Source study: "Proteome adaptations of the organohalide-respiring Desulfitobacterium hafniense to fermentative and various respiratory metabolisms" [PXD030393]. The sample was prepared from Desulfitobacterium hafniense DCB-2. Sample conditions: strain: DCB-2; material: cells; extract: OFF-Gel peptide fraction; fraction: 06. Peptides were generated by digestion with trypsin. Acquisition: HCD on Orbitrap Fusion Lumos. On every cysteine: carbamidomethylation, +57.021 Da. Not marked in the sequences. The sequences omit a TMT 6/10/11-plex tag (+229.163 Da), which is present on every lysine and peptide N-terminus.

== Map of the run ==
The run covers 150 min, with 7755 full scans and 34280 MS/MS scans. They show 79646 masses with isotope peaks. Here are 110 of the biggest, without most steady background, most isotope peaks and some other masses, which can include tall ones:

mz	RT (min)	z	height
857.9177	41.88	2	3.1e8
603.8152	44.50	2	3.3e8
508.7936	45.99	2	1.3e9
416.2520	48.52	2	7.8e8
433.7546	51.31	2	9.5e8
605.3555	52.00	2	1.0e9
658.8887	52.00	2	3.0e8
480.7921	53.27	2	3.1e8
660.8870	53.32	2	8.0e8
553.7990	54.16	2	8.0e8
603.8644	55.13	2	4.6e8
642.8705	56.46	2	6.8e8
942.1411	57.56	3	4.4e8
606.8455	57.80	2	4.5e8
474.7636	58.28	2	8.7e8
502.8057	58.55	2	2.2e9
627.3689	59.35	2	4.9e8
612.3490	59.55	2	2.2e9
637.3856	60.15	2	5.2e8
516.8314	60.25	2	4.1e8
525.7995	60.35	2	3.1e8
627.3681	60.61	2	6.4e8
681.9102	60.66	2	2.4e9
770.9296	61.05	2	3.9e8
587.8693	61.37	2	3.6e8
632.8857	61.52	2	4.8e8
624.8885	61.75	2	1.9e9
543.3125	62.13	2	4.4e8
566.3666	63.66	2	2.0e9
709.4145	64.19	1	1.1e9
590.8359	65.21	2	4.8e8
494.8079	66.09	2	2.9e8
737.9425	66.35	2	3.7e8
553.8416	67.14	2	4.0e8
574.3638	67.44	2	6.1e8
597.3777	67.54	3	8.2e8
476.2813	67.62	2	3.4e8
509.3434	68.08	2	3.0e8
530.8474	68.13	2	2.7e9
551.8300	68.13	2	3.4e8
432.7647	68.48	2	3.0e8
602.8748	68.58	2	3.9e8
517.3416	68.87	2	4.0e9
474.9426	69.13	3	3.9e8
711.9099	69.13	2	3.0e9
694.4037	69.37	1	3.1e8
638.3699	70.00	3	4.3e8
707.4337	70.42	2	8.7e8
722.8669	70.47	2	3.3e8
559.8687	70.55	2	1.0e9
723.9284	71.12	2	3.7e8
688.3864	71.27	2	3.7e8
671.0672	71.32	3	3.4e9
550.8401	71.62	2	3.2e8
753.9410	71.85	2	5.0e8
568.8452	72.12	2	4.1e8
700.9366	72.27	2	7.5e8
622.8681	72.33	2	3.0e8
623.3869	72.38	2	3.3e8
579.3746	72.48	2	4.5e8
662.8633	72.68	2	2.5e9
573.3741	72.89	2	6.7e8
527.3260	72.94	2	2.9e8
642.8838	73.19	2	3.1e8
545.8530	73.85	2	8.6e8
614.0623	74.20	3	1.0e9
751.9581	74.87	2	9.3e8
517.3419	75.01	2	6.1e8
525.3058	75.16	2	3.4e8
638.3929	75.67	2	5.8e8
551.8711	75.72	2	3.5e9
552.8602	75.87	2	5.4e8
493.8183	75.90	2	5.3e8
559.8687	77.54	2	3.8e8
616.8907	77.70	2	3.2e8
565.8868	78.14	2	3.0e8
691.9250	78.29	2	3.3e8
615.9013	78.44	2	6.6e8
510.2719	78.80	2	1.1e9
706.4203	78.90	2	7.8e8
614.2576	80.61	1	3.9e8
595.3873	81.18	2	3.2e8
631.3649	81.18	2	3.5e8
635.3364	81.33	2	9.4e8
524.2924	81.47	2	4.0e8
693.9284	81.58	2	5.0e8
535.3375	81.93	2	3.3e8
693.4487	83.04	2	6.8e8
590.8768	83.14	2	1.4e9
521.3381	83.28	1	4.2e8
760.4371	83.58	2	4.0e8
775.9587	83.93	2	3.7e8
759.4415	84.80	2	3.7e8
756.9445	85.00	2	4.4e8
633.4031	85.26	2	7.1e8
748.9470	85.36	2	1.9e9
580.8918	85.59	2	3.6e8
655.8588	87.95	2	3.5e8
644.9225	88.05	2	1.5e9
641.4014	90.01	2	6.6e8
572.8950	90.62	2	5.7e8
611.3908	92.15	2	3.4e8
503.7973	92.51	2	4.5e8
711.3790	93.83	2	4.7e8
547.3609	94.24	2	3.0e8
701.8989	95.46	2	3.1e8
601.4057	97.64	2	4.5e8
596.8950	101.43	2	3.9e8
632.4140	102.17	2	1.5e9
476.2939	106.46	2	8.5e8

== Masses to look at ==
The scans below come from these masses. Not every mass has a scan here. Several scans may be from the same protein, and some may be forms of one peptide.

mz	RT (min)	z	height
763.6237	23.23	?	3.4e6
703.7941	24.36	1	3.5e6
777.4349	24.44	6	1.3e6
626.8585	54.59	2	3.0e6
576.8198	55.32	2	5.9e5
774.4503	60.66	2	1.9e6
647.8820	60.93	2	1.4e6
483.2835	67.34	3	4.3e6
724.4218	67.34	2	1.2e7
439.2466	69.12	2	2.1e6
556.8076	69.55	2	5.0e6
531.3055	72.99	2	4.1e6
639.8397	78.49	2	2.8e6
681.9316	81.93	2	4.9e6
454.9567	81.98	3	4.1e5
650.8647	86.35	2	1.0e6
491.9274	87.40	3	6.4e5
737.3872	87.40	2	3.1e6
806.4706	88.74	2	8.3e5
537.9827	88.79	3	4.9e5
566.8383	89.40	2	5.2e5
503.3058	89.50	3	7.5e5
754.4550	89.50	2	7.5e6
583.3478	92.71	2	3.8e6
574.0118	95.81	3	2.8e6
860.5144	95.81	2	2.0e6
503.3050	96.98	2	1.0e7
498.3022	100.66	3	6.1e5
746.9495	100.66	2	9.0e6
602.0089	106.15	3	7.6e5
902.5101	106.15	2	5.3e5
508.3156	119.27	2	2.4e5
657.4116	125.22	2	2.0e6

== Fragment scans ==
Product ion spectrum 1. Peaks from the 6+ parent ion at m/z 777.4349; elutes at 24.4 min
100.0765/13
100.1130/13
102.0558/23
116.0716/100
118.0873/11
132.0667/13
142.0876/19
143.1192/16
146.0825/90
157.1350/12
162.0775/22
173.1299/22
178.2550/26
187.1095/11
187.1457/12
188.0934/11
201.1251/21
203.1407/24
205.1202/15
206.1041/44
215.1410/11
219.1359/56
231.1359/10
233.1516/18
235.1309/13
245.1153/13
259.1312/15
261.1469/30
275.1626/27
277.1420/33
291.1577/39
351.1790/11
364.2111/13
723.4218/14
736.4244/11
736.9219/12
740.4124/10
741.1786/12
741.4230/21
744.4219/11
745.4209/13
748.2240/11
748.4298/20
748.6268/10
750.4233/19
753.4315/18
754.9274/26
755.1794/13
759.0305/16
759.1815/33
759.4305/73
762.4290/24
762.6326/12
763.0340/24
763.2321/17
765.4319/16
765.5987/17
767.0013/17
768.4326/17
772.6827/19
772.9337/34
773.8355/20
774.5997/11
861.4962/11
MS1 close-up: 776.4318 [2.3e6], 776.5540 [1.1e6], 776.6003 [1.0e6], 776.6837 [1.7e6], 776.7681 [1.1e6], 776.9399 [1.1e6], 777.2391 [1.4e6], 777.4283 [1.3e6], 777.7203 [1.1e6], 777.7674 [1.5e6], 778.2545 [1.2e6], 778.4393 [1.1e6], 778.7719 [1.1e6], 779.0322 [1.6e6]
Putative peptide: no peptide assigned

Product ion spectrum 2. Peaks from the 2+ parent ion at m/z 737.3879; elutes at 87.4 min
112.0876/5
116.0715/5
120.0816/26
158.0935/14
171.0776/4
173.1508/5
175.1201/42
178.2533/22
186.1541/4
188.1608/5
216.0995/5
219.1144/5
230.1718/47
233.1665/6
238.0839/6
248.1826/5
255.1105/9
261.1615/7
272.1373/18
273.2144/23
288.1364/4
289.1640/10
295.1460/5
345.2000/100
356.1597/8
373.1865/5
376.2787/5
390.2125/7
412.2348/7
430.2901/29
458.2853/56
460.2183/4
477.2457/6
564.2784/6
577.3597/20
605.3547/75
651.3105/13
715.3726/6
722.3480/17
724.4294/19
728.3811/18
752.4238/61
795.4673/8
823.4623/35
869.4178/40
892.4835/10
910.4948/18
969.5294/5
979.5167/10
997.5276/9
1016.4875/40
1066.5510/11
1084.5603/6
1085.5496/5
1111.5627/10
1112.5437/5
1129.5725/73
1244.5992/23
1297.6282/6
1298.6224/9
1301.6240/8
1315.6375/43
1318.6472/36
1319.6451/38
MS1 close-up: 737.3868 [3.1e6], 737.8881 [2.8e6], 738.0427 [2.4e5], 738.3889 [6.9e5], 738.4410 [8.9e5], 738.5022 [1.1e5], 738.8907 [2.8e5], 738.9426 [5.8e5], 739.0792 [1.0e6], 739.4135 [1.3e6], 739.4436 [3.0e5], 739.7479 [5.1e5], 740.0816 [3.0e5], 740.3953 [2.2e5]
Putative peptide: DLFFASSSTNR
Match probability: 0.99
Alternative assignments: none found
Marked peaks:
175.1201: y1
289.1640: y2
390.2125: y3
477.2457: y4
564.2784: y5
651.3105: y6
722.3480: y7
869.4178: y8
1016.4875: y9
1129.5725: y10
345.2000: b1
458.2853: b2
605.3547: b3
752.4238: b4
823.4623: b5
910.4948: b6
997.5276: b7
1084.5603: b8
158.0935: y1-NH3
272.1373: y2-NH3
373.1865: y3-NH3
460.2183: y4-NH3
1111.5627: y10-H2O
1112.5437: y10-NH3
892.4835: b6-H2O
979.5167: b7-H2O
1066.5510: b8-H2O
430.2901: a2
577.3597: a3
724.4294: a4
795.4673: a5
969.5294: a7
728.3811: precursor-H2O++
216.0995: TN internal
219.1144: FA internal
233.1665: LF-CO internal
261.1615: LF internal
295.1460: FF internal
112.0876: immonium R-NH3
120.0816: immonium F
230.1718: tag ion

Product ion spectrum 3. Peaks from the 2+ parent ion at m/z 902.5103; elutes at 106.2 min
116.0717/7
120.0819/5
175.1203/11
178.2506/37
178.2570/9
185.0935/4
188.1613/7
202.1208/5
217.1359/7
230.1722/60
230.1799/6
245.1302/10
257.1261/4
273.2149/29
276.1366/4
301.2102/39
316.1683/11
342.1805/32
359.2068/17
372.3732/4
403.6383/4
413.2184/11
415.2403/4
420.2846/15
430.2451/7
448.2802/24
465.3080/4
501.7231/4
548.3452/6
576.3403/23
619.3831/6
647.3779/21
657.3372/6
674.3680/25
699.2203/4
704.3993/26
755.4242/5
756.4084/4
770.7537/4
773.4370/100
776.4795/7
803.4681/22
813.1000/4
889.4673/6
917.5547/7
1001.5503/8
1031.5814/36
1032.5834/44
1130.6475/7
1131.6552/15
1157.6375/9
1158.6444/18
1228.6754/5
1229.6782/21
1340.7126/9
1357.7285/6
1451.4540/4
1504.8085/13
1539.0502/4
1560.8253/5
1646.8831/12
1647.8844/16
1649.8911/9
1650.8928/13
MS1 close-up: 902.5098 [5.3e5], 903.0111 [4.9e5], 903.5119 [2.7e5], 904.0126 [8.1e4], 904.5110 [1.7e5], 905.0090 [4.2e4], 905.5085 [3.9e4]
Putative peptide: AFQAGVIDVPFAPSR
Match probability: 0.99
Alternative assignments: none found
Marked peaks:
175.1203: y1
359.2068: y3
430.2451: y4
674.3680: y6
773.4370: y7
1001.5503: y9
1157.6375: y11
1228.6754: y12
301.2102: b1
448.2802: b2
576.3403: b3
647.3779: b4
704.3993: b5
803.4681: b6
1031.5814: b8
1130.6475: b9
342.1805: y3-NH3
413.2184: y4-NH3
657.3372: y6-NH3
755.4242: y7-H2O
756.4084: y7-NH3
273.2149: a1
420.2846: a2
548.3452: a3
619.3831: a4
185.0935: PS internal
217.1359: PF-CO internal
245.1302: PF internal
257.1261: QAG internal
276.1366: FQ internal
316.1683: PFA internal
415.2403: VPFA internal
120.0819: immonium F
230.1722: tag ion
1032.5834: b8 isotope

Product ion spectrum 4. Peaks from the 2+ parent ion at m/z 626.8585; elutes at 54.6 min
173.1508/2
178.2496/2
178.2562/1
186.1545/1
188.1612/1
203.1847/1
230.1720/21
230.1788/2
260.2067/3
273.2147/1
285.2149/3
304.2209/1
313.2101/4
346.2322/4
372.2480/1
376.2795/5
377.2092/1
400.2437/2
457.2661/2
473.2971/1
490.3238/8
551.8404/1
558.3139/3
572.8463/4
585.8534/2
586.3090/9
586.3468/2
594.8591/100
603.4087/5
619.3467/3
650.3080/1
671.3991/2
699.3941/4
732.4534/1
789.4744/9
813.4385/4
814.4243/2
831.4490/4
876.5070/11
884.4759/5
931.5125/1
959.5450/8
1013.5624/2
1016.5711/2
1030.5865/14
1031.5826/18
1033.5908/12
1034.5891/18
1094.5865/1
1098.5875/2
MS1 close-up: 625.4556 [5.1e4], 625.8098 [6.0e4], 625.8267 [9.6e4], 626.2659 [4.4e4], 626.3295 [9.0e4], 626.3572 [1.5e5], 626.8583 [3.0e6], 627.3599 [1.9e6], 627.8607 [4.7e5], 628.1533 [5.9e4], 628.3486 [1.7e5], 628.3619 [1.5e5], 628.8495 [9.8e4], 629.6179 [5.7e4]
Putative peptide: M(+15.99)SGEINK
Match probability: 0.90
Alternative assignments: none found
Marked peaks:
376.2795: y1
490.3238: y2
603.4087: y3
732.4534: y4
789.4744: y5
876.5070: y6
377.2092: b1
650.3080: b4
473.2971: y2-NH3
400.2437: b2-CH4SO
457.2661: b3-CH4SO
586.3090: b4-CH4SO
699.3941: b5-CH4SO
813.4385: b6-CH4SO
594.8591: precursor-CH4SO++
230.1720: tag ion

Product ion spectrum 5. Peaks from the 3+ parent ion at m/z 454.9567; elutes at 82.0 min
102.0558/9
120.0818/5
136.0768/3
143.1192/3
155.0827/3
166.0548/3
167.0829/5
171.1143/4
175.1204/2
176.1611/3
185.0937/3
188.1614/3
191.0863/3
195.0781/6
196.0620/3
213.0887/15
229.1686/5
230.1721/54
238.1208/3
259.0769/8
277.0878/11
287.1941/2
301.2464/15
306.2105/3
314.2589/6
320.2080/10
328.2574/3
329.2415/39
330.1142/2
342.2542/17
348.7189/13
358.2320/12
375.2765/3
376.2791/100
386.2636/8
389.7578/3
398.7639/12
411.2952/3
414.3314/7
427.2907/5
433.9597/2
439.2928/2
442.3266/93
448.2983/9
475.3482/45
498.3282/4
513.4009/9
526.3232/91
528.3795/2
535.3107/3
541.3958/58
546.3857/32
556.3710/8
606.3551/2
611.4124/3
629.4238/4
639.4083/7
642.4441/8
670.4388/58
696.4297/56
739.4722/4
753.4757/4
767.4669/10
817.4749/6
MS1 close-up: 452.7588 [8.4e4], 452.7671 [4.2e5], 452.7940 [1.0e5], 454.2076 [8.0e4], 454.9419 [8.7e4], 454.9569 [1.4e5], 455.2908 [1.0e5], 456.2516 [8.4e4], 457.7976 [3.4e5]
Putative peptide: VLVEM(+15.99)AVK
Match probability: 0.99
Alternative assignments: none found
Marked peaks:
376.2791: y1
475.3482: y2
546.3857: y3
329.2415: b1
442.3266: b2
541.3958: b3
670.4388: b4
817.4749: b5
629.4238: y4-CH4SO
753.4757: b5-CH4SO
301.2464: a1
414.3314: a2
513.4009: a3
642.4441: a4
143.1192: AV-CO internal
171.1143: AV internal
259.0769: EM(+15.99)-H2O internal
277.0878: EM(+15.99) internal
102.0558: immonium E
230.1721: tag ion

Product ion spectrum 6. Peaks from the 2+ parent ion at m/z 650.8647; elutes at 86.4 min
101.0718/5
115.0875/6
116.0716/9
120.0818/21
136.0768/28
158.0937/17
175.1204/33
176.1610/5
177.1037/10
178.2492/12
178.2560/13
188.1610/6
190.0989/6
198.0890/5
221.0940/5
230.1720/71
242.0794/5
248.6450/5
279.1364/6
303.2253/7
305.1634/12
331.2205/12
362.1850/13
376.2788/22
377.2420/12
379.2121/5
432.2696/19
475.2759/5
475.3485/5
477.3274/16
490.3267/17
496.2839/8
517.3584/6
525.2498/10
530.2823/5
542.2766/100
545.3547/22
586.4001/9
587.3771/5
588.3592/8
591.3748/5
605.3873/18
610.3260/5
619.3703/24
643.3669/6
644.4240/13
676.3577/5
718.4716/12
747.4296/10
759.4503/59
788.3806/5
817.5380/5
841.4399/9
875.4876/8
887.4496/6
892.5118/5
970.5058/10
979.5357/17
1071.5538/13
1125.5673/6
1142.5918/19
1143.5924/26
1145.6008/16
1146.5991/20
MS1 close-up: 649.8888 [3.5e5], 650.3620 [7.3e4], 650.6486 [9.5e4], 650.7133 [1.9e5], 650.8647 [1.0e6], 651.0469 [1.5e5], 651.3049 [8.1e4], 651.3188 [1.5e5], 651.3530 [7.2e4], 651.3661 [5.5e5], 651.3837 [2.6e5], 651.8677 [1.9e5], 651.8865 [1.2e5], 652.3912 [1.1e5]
Putative peptide: TTLVDYGFR
Match probability: 0.99
Alternative assignments: none found
Marked peaks:
175.1204: y1
379.2121: y3
542.2766: y4
970.5058: y8
331.2205: b1
432.2696: b2
545.3547: b3
644.4240: b4
759.4503: b5
979.5357: b7
158.0937: y1-NH3
305.1634: y2-NH3
362.1850: y3-NH3
525.2498: y4-NH3
303.2253: a1
517.3584: a3
221.0940: YG internal
120.0818: immonium F
136.0768: immonium Y
230.1720: tag ion

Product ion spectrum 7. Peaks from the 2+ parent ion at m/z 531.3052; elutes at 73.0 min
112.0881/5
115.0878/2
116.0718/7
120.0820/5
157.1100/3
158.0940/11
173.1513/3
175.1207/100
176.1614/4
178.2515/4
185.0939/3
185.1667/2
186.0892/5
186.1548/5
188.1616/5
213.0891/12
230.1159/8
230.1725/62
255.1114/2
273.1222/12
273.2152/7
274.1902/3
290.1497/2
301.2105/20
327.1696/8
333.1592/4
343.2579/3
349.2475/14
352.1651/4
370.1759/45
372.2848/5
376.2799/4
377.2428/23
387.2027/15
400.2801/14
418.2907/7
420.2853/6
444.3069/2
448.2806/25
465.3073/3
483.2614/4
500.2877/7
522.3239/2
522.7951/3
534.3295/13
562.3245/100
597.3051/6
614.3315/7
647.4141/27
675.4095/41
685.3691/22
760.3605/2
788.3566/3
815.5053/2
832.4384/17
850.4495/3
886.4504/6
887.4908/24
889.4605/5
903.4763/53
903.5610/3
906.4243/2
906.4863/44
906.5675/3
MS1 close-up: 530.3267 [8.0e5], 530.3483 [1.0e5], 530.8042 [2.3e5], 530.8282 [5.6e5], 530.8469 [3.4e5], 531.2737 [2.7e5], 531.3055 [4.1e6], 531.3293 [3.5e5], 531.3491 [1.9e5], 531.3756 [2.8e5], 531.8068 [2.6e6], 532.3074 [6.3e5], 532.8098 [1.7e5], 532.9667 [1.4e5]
Putative peptide: FANLPDR
Match probability: 0.99
Alternative assignments: none found
Marked peaks:
175.1207: y1
290.1497: y2
387.2027: y3
500.2877: y4
614.3315: y5
685.3691: y6
377.2428: b1
448.2806: b2
562.3245: b3
675.4095: b4
887.4908: b6
157.1100: y1-H2O
158.0940: y1-NH3
273.1222: y2-NH3
370.1759: y3-NH3
483.2614: y4-NH3
597.3051: y5-NH3
349.2475: a1
420.2853: a2
534.3295: a3
647.4141: a4
522.7951: precursor-NH3++
185.0939: PD-CO internal
186.0892: AN internal
213.0891: PD internal
112.0881: immonium R-NH3
120.0820: immonium F
230.1725: tag ion

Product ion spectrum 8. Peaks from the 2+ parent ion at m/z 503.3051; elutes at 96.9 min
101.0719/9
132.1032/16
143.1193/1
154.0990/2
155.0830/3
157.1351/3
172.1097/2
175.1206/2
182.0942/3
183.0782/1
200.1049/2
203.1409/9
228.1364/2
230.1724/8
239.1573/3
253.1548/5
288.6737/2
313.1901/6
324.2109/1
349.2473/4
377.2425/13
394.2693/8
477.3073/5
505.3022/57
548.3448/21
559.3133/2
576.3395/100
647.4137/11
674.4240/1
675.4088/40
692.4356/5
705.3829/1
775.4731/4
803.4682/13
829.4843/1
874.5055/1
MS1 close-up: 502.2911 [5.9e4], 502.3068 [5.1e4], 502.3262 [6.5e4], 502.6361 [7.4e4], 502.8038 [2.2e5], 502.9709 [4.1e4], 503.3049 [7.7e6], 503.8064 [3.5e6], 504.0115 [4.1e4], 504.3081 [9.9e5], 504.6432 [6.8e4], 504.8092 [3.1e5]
Putative peptide: FQAVQAL
Match probability: 0.99
Alternative assignments: none found
Marked peaks:
132.1032: y1
203.1409: y2
377.2425: b1
505.3022: b2
576.3395: b3
675.4088: b4
803.4682: b5
874.5055: b6
313.1901: y3-H2O
559.3133: b3-NH3
349.2473: a1
477.3073: a2
548.3448: a3
647.4137: a4
775.4731: a5
172.1097: QA-CO internal
200.1049: QA internal
228.1364: VQ internal
101.0719: immonium Q
230.1724: tag ion

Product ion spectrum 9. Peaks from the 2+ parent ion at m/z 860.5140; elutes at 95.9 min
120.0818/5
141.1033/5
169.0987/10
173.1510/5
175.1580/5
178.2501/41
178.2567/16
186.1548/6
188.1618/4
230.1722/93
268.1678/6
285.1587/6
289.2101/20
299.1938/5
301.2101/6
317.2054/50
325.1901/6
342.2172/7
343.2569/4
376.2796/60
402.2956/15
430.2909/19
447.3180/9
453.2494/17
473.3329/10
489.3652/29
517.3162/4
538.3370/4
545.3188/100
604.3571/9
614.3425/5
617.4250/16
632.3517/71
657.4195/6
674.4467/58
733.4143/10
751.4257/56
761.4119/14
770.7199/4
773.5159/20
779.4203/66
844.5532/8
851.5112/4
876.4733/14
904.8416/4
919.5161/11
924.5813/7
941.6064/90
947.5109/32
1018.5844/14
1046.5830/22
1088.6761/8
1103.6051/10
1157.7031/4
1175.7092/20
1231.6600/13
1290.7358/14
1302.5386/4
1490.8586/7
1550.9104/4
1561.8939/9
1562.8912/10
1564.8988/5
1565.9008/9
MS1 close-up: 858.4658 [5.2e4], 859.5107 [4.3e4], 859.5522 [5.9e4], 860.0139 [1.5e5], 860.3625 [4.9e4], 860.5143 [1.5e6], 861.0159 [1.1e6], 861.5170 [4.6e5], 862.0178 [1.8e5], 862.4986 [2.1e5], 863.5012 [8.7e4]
Putative peptide: SIDSFPAVGQIK
Match probability: 0.99
Alternative assignments: none found
Marked peaks:
376.2796: y1
489.3652: y2
617.4250: y3
674.4467: y4
773.5159: y5
844.5532: y6
941.6064: y7
1088.6761: y8
1175.7092: y9
1290.7358: y10
317.2054: b1
430.2909: b2
545.3188: b3
632.3517: b4
779.4203: b5
876.4733: b6
947.5109: b7
1046.5830: b8
1103.6051: b9
1231.6600: b10
657.4195: y4-NH3
924.5813: y7-NH3
1157.7031: y9-H2O
614.3425: b4-H2O
761.4119: b5-H2O
289.2101: a1
402.2956: a2
604.3571: a4
751.4257: a5
919.5161: a7
1018.5844: a8
851.5112: precursor-H2O++
141.1033: PA-CO internal
169.0987: PA internal
268.1678: PAV internal
285.1587: VGQ internal
325.1901: PAVG internal
453.2494: PAVGQ internal
120.0818: immonium F
230.1722: tag ion

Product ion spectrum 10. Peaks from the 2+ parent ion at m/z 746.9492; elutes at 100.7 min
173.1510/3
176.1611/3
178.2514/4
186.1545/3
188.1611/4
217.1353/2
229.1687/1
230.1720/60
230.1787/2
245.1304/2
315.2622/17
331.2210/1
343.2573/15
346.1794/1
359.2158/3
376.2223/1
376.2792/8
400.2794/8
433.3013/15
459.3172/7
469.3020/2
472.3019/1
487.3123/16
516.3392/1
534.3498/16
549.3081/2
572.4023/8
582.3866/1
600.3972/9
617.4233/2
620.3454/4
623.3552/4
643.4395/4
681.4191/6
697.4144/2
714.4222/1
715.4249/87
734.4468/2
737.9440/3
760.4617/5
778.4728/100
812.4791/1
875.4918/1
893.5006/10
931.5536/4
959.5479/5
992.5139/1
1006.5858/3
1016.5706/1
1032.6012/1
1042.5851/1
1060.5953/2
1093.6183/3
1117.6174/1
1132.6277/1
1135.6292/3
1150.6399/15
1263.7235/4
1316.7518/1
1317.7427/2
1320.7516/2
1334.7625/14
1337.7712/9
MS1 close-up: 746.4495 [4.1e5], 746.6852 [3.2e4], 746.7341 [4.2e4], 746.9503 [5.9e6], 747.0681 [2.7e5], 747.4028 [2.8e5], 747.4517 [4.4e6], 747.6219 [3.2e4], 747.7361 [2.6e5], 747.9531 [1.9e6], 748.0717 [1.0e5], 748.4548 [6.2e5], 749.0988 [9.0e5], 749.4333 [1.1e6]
Putative peptide: IGSLDPFTGK
Match probability: 0.99
Alternative assignments: none found
Marked peaks:
376.2792: y1
433.3013: y2
534.3498: y3
681.4191: y4
778.4728: y5
893.5006: y6
1006.5858: y7
1093.6183: y8
1150.6399: y9
343.2573: b1
400.2794: b2
487.3123: b3
600.3972: b4
715.4249: b5
812.4791: b6
959.5479: b7
1060.5953: b8
1117.6174: b9
516.3392: y3-H2O
760.4617: y5-H2O
875.4918: y6-H2O
1132.6277: y9-H2O
469.3020: b3-H2O
582.3866: b4-H2O
697.4144: b5-H2O
1042.5851: b8-H2O
315.2622: a1
459.3172: a3
572.4023: a4
931.5536: a7
1032.6012: a8
737.9440: precursor-H2O++
217.1353: PF-CO internal
245.1304: PF internal
346.1794: PFT internal
230.1720: tag ion

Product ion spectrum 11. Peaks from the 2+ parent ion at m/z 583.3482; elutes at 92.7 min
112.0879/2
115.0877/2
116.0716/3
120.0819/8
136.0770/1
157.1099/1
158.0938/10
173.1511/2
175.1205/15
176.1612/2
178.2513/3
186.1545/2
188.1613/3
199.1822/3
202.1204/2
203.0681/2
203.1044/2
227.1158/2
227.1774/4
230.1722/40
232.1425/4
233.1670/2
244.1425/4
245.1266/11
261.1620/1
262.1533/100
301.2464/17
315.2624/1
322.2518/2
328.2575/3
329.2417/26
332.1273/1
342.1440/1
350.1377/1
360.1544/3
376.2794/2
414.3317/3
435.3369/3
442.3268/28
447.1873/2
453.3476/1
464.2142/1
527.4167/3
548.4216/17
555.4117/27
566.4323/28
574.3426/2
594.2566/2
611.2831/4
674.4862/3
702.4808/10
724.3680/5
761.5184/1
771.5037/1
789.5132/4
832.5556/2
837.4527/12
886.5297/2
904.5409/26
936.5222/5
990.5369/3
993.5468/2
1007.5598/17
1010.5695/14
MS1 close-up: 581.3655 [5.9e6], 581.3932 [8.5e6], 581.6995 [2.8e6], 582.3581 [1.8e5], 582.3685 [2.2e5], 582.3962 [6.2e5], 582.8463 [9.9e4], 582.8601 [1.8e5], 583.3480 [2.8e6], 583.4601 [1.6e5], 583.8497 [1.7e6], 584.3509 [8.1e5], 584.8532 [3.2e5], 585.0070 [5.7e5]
Putative peptide: VLLFSDSR
Match probability: 0.99
Alternative assignments: none found
Marked peaks:
175.1205: y1
262.1533: y2
464.2142: y4
611.2831: y5
724.3680: y6
837.4527: y7
329.2417: b1
442.3268: b2
555.4117: b3
702.4808: b4
789.5132: b5
904.5409: b6
157.1099: y1-H2O
158.0938: y1-NH3
244.1425: y2-H2O
245.1266: y2-NH3
360.1544: y3-NH3
447.1873: y4-NH3
594.2566: y5-NH3
771.5037: b5-H2O
886.5297: b6-H2O
301.2464: a1
414.3317: a2
527.4167: a3
674.4862: a4
761.5184: a5
574.3426: precursor-H2O++
199.1822: LL-CO internal
203.0681: SD internal
227.1774: LL internal
233.1670: LF-CO internal
261.1620: LF internal
332.1273: FSD-H2O internal
350.1377: FSD internal
112.0879: immonium R-NH3
120.0819: immonium F
230.1722: tag ion

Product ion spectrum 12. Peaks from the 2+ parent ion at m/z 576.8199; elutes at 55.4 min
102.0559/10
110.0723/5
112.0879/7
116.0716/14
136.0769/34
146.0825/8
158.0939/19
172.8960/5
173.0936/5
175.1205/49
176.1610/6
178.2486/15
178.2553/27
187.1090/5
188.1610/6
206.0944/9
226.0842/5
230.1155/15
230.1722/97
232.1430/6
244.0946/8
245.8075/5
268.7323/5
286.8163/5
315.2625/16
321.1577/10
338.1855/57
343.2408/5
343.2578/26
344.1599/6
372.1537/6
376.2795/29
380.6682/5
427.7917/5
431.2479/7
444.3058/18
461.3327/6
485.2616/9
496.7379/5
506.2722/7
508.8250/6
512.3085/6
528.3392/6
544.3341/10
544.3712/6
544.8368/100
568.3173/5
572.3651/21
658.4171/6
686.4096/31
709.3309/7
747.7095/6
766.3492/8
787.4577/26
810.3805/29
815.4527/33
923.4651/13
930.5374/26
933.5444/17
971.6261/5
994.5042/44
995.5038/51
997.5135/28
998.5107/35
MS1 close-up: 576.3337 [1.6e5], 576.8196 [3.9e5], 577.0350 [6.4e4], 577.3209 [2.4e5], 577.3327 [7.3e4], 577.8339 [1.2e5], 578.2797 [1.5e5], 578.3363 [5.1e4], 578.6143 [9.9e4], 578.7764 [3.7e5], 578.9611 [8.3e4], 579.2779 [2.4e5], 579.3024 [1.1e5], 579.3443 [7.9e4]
Putative peptide: ITQNEYR
Match probability: 0.95
Alternative assignments: none found
Marked peaks:
175.1205: y1
338.1855: y2
709.3309: y5
810.3805: y6
343.2578: b1
444.3058: b2
572.3651: b3
686.4096: b4
815.4527: b5
158.0939: y1-NH3
321.1577: y2-NH3
315.2625: a1
544.3712: a3
658.4171: a4
787.4577: a5
344.1599: TQN internal
372.1537: QNE internal
102.0559: immonium E
112.0879: immonium R-NH3
136.0769: immonium Y
230.1722: tag ion

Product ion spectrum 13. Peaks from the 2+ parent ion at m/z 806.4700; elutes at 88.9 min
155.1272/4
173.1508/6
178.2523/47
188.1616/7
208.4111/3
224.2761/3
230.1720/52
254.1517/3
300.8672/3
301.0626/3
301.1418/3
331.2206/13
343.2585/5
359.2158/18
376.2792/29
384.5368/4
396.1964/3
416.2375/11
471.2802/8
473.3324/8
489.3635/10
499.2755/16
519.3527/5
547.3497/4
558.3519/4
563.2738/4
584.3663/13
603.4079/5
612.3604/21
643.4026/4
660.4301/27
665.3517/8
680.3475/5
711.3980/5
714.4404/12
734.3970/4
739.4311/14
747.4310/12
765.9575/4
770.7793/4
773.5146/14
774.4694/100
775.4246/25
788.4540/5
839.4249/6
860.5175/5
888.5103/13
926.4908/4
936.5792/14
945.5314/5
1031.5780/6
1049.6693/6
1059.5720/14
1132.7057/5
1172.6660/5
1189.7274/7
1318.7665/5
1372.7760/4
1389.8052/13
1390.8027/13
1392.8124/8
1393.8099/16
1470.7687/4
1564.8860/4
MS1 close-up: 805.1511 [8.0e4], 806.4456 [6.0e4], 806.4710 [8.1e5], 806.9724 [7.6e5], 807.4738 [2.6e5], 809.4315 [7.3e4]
Putative peptide: EGM(+15.99)LYLGNIK
Match probability: 0.99
Alternative assignments: none found
Marked peaks:
376.2792: y1
489.3635: y2
603.4079: y3
660.4301: y4
773.5146: y5
936.5792: y6
1049.6693: y7
359.2158: b1
416.2375: b2
563.2738: b3
839.4249: b5
643.4026: y4-NH3
1132.7057: y8-CH4SO
1189.7274: y9-CH4SO
499.2755: b3-CH4SO
612.3604: b4-CH4SO
775.4246: b5-CH4SO
888.5103: b6-CH4SO
945.5314: b7-CH4SO
1059.5720: b8-CH4SO
1172.6660: b9-CH4SO
331.2206: a1
774.4694: precursor-CH4SO++
230.1720: tag ion

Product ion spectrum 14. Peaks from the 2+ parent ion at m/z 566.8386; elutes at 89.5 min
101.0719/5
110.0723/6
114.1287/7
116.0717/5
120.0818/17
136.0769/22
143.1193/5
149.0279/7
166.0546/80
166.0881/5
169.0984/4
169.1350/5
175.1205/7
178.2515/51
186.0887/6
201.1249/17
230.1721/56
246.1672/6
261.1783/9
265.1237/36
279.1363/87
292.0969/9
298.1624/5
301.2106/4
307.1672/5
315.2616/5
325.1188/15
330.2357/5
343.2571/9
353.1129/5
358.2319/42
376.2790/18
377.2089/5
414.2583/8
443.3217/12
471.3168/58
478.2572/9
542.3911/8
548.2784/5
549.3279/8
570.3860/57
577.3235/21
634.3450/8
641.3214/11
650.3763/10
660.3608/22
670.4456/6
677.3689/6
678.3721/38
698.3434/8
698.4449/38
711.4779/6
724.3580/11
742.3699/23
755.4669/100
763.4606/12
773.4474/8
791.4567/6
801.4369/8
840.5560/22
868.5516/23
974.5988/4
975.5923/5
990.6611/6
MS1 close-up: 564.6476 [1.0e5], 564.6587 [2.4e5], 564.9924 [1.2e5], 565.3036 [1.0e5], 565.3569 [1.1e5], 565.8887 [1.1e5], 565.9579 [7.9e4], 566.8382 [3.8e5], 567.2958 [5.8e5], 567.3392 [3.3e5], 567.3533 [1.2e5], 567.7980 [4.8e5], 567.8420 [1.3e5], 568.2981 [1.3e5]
Putative peptide: QLVQGIVM(+15.99)
Match probability: 0.99
Alternative assignments: none found
Marked peaks:
166.0546: y1
265.1237: y2
358.2319: b1
471.3168: b2
570.3860: b3
698.4449: b4
755.4669: b5
868.5516: b6
201.1249: y2-CH4SO
330.2357: a1
443.3217: a2
542.3911: a3
670.4456: a4
840.5560: a6
186.0887: QG internal
101.0719: immonium Q
230.1721: tag ion

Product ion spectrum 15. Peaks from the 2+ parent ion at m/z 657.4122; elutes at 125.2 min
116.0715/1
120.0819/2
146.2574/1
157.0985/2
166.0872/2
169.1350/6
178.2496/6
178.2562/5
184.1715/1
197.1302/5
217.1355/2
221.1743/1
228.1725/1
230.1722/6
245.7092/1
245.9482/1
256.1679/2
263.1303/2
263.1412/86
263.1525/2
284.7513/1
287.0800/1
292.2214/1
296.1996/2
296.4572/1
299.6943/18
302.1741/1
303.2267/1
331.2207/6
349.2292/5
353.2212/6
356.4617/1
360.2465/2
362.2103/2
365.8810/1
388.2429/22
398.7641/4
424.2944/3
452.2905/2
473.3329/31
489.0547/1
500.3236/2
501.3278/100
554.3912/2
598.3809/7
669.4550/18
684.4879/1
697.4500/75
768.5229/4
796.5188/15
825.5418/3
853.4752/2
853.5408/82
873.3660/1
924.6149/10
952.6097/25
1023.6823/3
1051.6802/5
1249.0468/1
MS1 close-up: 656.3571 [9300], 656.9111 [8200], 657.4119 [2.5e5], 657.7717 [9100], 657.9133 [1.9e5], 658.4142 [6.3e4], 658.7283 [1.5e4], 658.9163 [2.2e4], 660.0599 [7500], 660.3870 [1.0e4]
Putative peptide: TGIPVVGVVPF
Match probability: 0.99
Alternative assignments: none found
Marked peaks:
166.0872: y1
263.1412: y2
362.2103: y3
331.2207: b1
388.2429: b2
501.3278: b3
598.3809: b4
697.4500: b5
796.5188: b6
853.5408: b7
952.6097: b8
1051.6802: b9
303.2267: a1
360.2465: a2
473.3329: a3
669.4550: a5
768.5229: a6
825.5418: a7
924.6149: a8
1023.6823: a9
157.0985: VG internal
169.1350: PV-CO internal
197.1302: PV internal
256.1679: VVG internal
296.1996: PVV internal
353.2212: PVVG internal
452.2905: PVVGV internal
120.0819: immonium F
230.1722: tag ion

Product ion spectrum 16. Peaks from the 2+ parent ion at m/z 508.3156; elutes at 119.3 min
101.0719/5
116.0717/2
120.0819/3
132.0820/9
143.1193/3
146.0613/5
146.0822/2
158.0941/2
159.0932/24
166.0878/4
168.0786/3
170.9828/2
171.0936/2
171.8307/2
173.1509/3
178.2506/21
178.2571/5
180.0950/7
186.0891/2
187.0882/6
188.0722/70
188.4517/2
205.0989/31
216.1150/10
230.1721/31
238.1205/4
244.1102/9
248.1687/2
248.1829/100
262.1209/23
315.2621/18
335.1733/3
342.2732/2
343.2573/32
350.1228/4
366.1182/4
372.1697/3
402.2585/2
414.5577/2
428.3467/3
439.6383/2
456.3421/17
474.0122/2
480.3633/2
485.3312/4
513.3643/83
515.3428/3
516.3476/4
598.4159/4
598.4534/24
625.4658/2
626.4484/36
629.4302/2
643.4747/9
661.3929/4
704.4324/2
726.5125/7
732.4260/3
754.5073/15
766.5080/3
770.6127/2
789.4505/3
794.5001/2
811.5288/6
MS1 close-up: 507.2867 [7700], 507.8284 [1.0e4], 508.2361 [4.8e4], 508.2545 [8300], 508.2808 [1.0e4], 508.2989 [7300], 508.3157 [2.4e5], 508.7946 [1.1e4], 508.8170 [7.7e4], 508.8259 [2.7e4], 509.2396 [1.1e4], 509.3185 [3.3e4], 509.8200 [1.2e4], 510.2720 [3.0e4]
Putative peptide: IIGLQGW
Match probability: 0.99
Alternative assignments: none found
Marked peaks:
205.0989: y1
262.1209: y2
343.2573: b1
456.3421: b2
513.3643: b3
626.4484: b4
754.5073: b5
811.5288: b6
187.0882: y1-H2O
244.1102: y2-H2O
372.1697: y3-H2O
794.5001: b6-NH3
315.2621: a1
428.3467: a2
598.4534: a4
726.5125: a5
158.0941: QG-CO internal
186.0891: QG internal
101.0719: immonium Q
159.0932: immonium W
230.1721: tag ion

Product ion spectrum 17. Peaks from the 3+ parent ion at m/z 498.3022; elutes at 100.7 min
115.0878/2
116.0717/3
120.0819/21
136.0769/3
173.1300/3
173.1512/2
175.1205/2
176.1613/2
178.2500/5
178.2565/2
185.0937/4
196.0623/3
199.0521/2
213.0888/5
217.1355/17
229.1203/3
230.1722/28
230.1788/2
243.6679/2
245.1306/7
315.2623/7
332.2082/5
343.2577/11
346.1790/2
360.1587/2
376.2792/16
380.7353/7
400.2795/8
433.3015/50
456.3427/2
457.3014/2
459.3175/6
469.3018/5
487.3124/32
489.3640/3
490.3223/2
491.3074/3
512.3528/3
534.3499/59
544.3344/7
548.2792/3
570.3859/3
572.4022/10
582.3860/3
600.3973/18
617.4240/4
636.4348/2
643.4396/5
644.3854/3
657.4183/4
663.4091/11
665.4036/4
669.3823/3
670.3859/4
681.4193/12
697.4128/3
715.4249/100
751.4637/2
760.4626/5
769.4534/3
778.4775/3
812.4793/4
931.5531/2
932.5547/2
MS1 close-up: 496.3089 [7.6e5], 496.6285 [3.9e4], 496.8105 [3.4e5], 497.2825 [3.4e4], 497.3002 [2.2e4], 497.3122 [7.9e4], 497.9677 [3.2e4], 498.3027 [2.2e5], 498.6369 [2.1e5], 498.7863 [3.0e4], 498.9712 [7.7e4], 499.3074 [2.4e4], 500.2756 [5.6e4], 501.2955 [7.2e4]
Same neutral mass as scan 10, at another charge and at about the same time. Recurring here: that scan's b4, b5, b6, y1, y2, y3, y4 and y5.
Putative peptide: IGSLDPFTGK
Match probability: 0.99
Alternative assignments: none found
Marked peaks:
376.2792: y1
433.3015: y2
534.3499: y3
681.4193: y4
778.4775: y5
343.2577: b1
400.2795: b2
487.3124: b3
600.3973: b4
715.4249: b5
812.4793: b6
663.4091: y4-H2O
332.2082: y4-H2O++
760.4626: y5-H2O
380.7353: y5-H2O++
469.3018: b3-H2O
582.3860: b4-H2O
697.4128: b5-H2O
315.2623: a1
459.3175: a3
572.4022: a4
185.0937: DP-CO internal
213.0888: DP internal
217.1355: PF-CO internal
229.1203: LD internal
245.1306: PF internal
346.1790: PFT internal
360.1587: DPF internal
120.0819: immonium F
230.1722: tag ion

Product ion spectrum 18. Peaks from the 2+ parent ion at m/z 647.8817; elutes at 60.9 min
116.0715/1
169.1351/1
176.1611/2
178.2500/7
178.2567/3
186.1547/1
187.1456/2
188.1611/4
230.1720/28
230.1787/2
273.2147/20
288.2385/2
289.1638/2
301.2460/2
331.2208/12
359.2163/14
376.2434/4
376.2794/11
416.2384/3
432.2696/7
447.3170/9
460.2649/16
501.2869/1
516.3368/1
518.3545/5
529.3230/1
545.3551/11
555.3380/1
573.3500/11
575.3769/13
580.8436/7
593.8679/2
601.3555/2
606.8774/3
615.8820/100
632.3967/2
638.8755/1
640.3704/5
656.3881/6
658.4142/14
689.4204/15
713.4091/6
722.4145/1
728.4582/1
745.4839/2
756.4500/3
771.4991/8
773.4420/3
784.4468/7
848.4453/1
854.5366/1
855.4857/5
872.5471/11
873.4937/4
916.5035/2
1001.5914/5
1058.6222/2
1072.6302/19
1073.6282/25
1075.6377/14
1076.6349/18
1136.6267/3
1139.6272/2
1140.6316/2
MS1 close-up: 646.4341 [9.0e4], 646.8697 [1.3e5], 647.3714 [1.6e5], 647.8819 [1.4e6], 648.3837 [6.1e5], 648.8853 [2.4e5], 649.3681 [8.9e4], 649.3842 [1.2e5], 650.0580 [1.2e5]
Putative peptide: ETLM(+15.99)GAAK
Match probability: 0.99
Alternative assignments: none found
Marked peaks:
376.2794: y1
447.3170: y2
518.3545: y3
575.3769: y4
722.4145: y5
359.2163: b1
460.2649: b2
573.3500: b3
848.4453: b6
658.4142: y5-CH4SO
771.4991: y6-CH4SO
872.5471: y7-CH4SO
555.3380: b3-H2O
656.3881: b4-CH4SO
713.4091: b5-CH4SO
784.4468: b6-CH4SO
855.4857: b7-CH4SO
331.2208: a1
432.2696: a2
545.3551: a3
615.8820: precursor-CH4SO++
638.8755: precursor-H2O++
230.1720: tag ion

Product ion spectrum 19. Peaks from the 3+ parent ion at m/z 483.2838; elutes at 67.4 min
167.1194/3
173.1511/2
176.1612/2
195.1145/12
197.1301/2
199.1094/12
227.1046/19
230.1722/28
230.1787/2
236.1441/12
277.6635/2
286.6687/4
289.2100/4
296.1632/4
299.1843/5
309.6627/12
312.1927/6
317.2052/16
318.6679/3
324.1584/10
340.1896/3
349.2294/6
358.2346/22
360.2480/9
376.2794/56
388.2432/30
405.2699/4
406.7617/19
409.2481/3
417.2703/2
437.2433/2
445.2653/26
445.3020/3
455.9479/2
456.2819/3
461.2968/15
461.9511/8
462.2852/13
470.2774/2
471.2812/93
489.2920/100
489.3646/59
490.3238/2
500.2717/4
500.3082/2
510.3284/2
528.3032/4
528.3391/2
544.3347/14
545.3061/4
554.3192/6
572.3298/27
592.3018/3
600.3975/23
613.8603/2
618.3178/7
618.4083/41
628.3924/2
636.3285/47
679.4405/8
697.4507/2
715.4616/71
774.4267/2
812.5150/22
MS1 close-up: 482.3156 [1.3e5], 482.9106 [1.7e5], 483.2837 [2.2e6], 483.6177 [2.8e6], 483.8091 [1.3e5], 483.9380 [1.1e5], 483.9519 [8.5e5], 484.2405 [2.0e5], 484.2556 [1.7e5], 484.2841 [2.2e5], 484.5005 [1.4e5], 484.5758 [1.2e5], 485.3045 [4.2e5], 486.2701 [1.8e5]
Putative peptide: SATM(+15.99)PPEIK
Match probability: 0.99
Alternative assignments: none found
Marked peaks:
376.2794: y1
489.3646: y2
618.4083: y3
715.4616: y4
358.2346: y4++
812.5150: y5
406.7617: y5++
317.2052: b1
388.2432: b2
489.2920: b3
636.3285: b4
600.3975: y3-H2O
697.4507: y4-H2O
349.2294: y4-H2O++
471.2812: b3-H2O
572.3298: b4-CH4SO
618.3178: b4-H2O
289.2100: a1
360.2480: a2
461.2968: a3
461.9511: precursor-CH4SO+++
167.1194: PP-CO internal
195.1145: PP internal
199.1094: PE-CO internal
227.1046: PE internal
324.1584: PPE internal
340.1896: PEI internal
437.2433: PPEI internal
230.1722: tag ion
462.2852: precursor-CH4SO+++ isotope

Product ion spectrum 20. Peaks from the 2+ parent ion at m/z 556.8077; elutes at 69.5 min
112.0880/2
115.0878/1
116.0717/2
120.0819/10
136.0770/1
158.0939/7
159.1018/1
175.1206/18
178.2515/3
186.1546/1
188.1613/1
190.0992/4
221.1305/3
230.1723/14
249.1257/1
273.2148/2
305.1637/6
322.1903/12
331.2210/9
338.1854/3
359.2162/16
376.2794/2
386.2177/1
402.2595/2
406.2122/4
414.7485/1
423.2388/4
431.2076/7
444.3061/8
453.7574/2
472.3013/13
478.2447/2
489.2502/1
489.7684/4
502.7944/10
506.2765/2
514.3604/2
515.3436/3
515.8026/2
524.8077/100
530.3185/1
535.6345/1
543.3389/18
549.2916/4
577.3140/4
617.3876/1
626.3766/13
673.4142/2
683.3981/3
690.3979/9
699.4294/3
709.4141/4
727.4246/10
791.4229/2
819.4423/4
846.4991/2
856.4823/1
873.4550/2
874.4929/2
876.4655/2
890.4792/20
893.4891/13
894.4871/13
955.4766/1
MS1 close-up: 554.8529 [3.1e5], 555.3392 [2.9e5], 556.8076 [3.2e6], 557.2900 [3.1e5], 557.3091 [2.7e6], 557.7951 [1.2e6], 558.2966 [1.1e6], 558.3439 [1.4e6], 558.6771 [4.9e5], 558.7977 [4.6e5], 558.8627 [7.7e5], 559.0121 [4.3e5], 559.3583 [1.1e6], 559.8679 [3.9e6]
Putative peptide: ELAM(+15.99)TFR
Match probability: 0.99
Alternative assignments: none found
Marked peaks:
175.1206: y1
322.1903: y2
423.2388: y3
359.2162: b1
472.3013: b2
543.3389: b3
791.4229: b5
158.0939: y1-NH3
305.1637: y2-NH3
406.2122: y3-NH3
506.2765: y4-CH4SO
577.3140: y5-CH4SO
690.3979: y6-CH4SO
626.3766: b4-CH4SO
727.4246: b5-CH4SO
874.4929: b6-CH4SO
331.2210: a1
444.3061: a2
515.3436: a3
524.8077: precursor-CH4SO++
112.0880: immonium R-NH3
120.0819: immonium F
230.1723: tag ion

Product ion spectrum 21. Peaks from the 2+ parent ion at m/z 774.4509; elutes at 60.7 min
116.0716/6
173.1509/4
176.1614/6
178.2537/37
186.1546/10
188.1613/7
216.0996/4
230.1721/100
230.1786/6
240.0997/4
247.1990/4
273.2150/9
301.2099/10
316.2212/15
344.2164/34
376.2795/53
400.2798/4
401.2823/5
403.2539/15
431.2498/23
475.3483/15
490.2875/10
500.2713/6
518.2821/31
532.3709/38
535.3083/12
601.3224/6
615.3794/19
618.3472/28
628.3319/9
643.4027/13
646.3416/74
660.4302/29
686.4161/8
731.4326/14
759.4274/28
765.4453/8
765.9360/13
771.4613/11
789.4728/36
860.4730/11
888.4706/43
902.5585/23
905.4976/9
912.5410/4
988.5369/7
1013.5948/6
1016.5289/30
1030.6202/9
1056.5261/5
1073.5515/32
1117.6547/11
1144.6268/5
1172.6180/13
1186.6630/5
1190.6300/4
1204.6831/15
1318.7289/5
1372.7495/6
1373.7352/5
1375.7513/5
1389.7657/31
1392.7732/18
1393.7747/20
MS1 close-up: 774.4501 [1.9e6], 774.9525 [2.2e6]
Putative peptide: NSSQIEQGVK
Match probability: 0.99
Alternative assignments: none found
Marked peaks:
376.2795: y1
475.3483: y2
532.3709: y3
660.4302: y4
789.4728: y5
902.5585: y6
1030.6202: y7
1117.6547: y8
1204.6831: y9
344.2164: b1
431.2498: b2
518.2821: b3
646.3416: b4
759.4274: b5
888.4706: b6
1016.5289: b7
1073.5515: b8
1172.6180: b9
643.4027: y4-NH3
771.4613: y5-H2O
1013.5948: y7-NH3
1186.6630: y9-H2O
500.2713: b3-H2O
628.3319: b4-H2O
1056.5261: b8-NH3
316.2212: a1
403.2539: a2
490.2875: a3
618.3472: a4
731.4326: a5
860.4730: a6
988.5369: a7
1144.6268: a9
765.4453: precursor-H2O++
765.9360: precursor-NH3++
216.0996: SQ internal
230.1721: tag ion

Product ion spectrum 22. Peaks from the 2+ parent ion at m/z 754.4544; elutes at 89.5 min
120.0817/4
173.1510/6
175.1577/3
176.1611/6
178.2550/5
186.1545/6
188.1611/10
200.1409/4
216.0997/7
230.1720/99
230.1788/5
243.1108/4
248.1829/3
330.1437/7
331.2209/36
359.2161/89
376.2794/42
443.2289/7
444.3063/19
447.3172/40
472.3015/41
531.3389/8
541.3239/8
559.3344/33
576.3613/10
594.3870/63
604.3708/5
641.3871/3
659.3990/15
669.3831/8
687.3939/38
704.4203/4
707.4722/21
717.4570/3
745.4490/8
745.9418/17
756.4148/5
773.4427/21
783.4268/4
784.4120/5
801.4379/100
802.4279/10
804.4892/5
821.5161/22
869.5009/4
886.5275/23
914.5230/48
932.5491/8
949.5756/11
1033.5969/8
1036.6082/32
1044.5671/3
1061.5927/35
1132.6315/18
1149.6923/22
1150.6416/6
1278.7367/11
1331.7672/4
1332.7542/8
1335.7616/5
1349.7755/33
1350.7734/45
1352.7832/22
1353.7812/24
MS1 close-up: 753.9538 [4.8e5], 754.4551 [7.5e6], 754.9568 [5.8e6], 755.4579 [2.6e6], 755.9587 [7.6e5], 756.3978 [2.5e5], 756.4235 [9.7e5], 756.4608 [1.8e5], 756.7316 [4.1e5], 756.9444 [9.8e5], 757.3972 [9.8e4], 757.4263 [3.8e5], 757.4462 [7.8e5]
Putative peptide: ELSQNIFAK
Match probability: 0.99
Alternative assignments: none found
Marked peaks:
376.2794: y1
447.3172: y2
594.3870: y3
707.4722: y4
821.5161: y5
949.5756: y6
1036.6082: y7
1149.6923: y8
359.2161: b1
472.3015: b2
559.3344: b3
687.3939: b4
801.4379: b5
914.5230: b6
1061.5927: b7
1132.6315: b8
804.4892: y5-NH3
932.5491: y6-NH3
541.3239: b3-H2O
669.3831: b4-H2O
783.4268: b5-H2O
784.4120: b5-NH3
1044.5671: b7-NH3
331.2209: a1
444.3063: a2
531.3389: a3
659.3990: a4
773.4427: a5
886.5275: a6
1033.5969: a7
745.4490: precursor-H2O++
745.9418: precursor-NH3++
216.0997: SQ internal
243.1108: QN internal
330.1437: SQN internal
443.2289: LSQN internal
120.0817: immonium F
230.1720: tag ion

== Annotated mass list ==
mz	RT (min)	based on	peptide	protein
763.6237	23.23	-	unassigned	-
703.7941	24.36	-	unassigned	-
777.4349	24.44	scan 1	unassigned	-
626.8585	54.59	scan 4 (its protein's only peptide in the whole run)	M(+15.99)SGEINK	Rhodanese domain protein (B8G167) (rests on one peptide)
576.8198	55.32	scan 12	ITQNEYR	UvrABC system protein A (B8FST5)
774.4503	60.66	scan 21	NSSQIEQGVK	DEAD/DEAH box helicase domain protein (B8FV51)
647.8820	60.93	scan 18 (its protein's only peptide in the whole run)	ETLM(+15.99)GAAK	proC (rests on one peptide)
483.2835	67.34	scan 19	SATM(+15.99)PPEIK	ATP-dependent RNA helicase CshA (B8G080)
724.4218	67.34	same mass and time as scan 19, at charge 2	SATM(+15.99)PPEIK	ATP-dependent RNA helicase CshA (B8G080)
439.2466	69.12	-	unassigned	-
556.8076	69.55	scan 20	ELAM(+15.99)TFR	DEAD/DEAH box helicase domain protein (B8FV51)
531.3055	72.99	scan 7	FANLPDR	DEAD/DEAH box helicase domain protein (B8FV51)
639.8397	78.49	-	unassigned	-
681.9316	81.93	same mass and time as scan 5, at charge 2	VLVEM(+15.99)AVK	Methyl-accepting chemotaxis sensory transducer (B8FSK0)
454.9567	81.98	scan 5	VLVEM(+15.99)AVK	Methyl-accepting chemotaxis sensory transducer (B8FSK0)
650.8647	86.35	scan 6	TTLVDYGFR	uvrB
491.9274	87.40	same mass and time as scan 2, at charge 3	DLFFASSSTNR	DEAD/DEAH box helicase domain protein (B8FV51)
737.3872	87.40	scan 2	DLFFASSSTNR	DEAD/DEAH box helicase domain protein (B8FV51)
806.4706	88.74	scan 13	EGM(+15.99)LYLGNIK	Uncharacterized protein (B8FX83)
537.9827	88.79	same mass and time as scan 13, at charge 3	EGM(+15.99)LYLGNIK	Uncharacterized protein (B8FX83)
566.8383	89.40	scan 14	QLVQGIVM(+15.99)	cobQ
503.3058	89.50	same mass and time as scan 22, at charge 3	ELSQNIFAK	Methyl-accepting chemotaxis sensory transducer (B8FSK0)
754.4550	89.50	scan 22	ELSQNIFAK	Methyl-accepting chemotaxis sensory transducer (B8FSK0)
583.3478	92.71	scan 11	VLLFSDSR	DEAD/DEAH box helicase domain protein (B8FV51)
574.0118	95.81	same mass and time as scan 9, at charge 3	SIDSFPAVGQIK	Uncharacterized protein (B8FX83)
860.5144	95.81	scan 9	SIDSFPAVGQIK	Uncharacterized protein (B8FX83)
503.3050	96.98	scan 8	FQAVQAL	ATP-dependent RNA helicase CshA (B8G080)
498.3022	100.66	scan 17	IGSLDPFTGK	DEAD/DEAH box helicase domain protein (B8FV51)
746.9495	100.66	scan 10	IGSLDPFTGK	DEAD/DEAH box helicase domain protein (B8FV51)
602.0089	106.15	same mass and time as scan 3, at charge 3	AFQAGVIDVPFAPSR	glmE
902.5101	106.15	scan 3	AFQAGVIDVPFAPSR	glmE
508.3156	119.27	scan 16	IIGLQGW	Uncharacterized protein (B8FX83)
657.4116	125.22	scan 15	TGIPVVGVVPF	cobQ

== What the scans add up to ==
- Scans 2, 7, 10, 11, 17, 20 and 21: 6 peptides of DEAD/DEAH box helicase domain protein (Dhaf_0631, B8FV51). These scans cover residues 72-81, 217-223, 639-648, 733-740, 969-979 and 1454-1460 of its 1740 residues.
- Scans 5 and 22: 2 peptides of Methyl-accepting chemotaxis sensory transducer (Dhaf_2177, B8FSK0). These scans cover residues 166-173 and 460-468 of its 493 residues.
- Scans 8 and 19: 2 peptides of ATP-dependent RNA helicase CshA (Dhaf_3118, B8G080). These scans cover residues 73-79 and 188-196 of its 530 residues.
- Scans 9, 13 and 16: 3 peptides of Uncharacterized protein (Dhaf_2778, B8FX83). These scans cover residues 209-220, 286-292 and 310-319 of its 417 residues.
- Scans 14 and 15: 2 peptides of Cobyric acid synthase (cobQ, B8G242). These scans cover residues 194-201 and 222-232 of its 514 residues.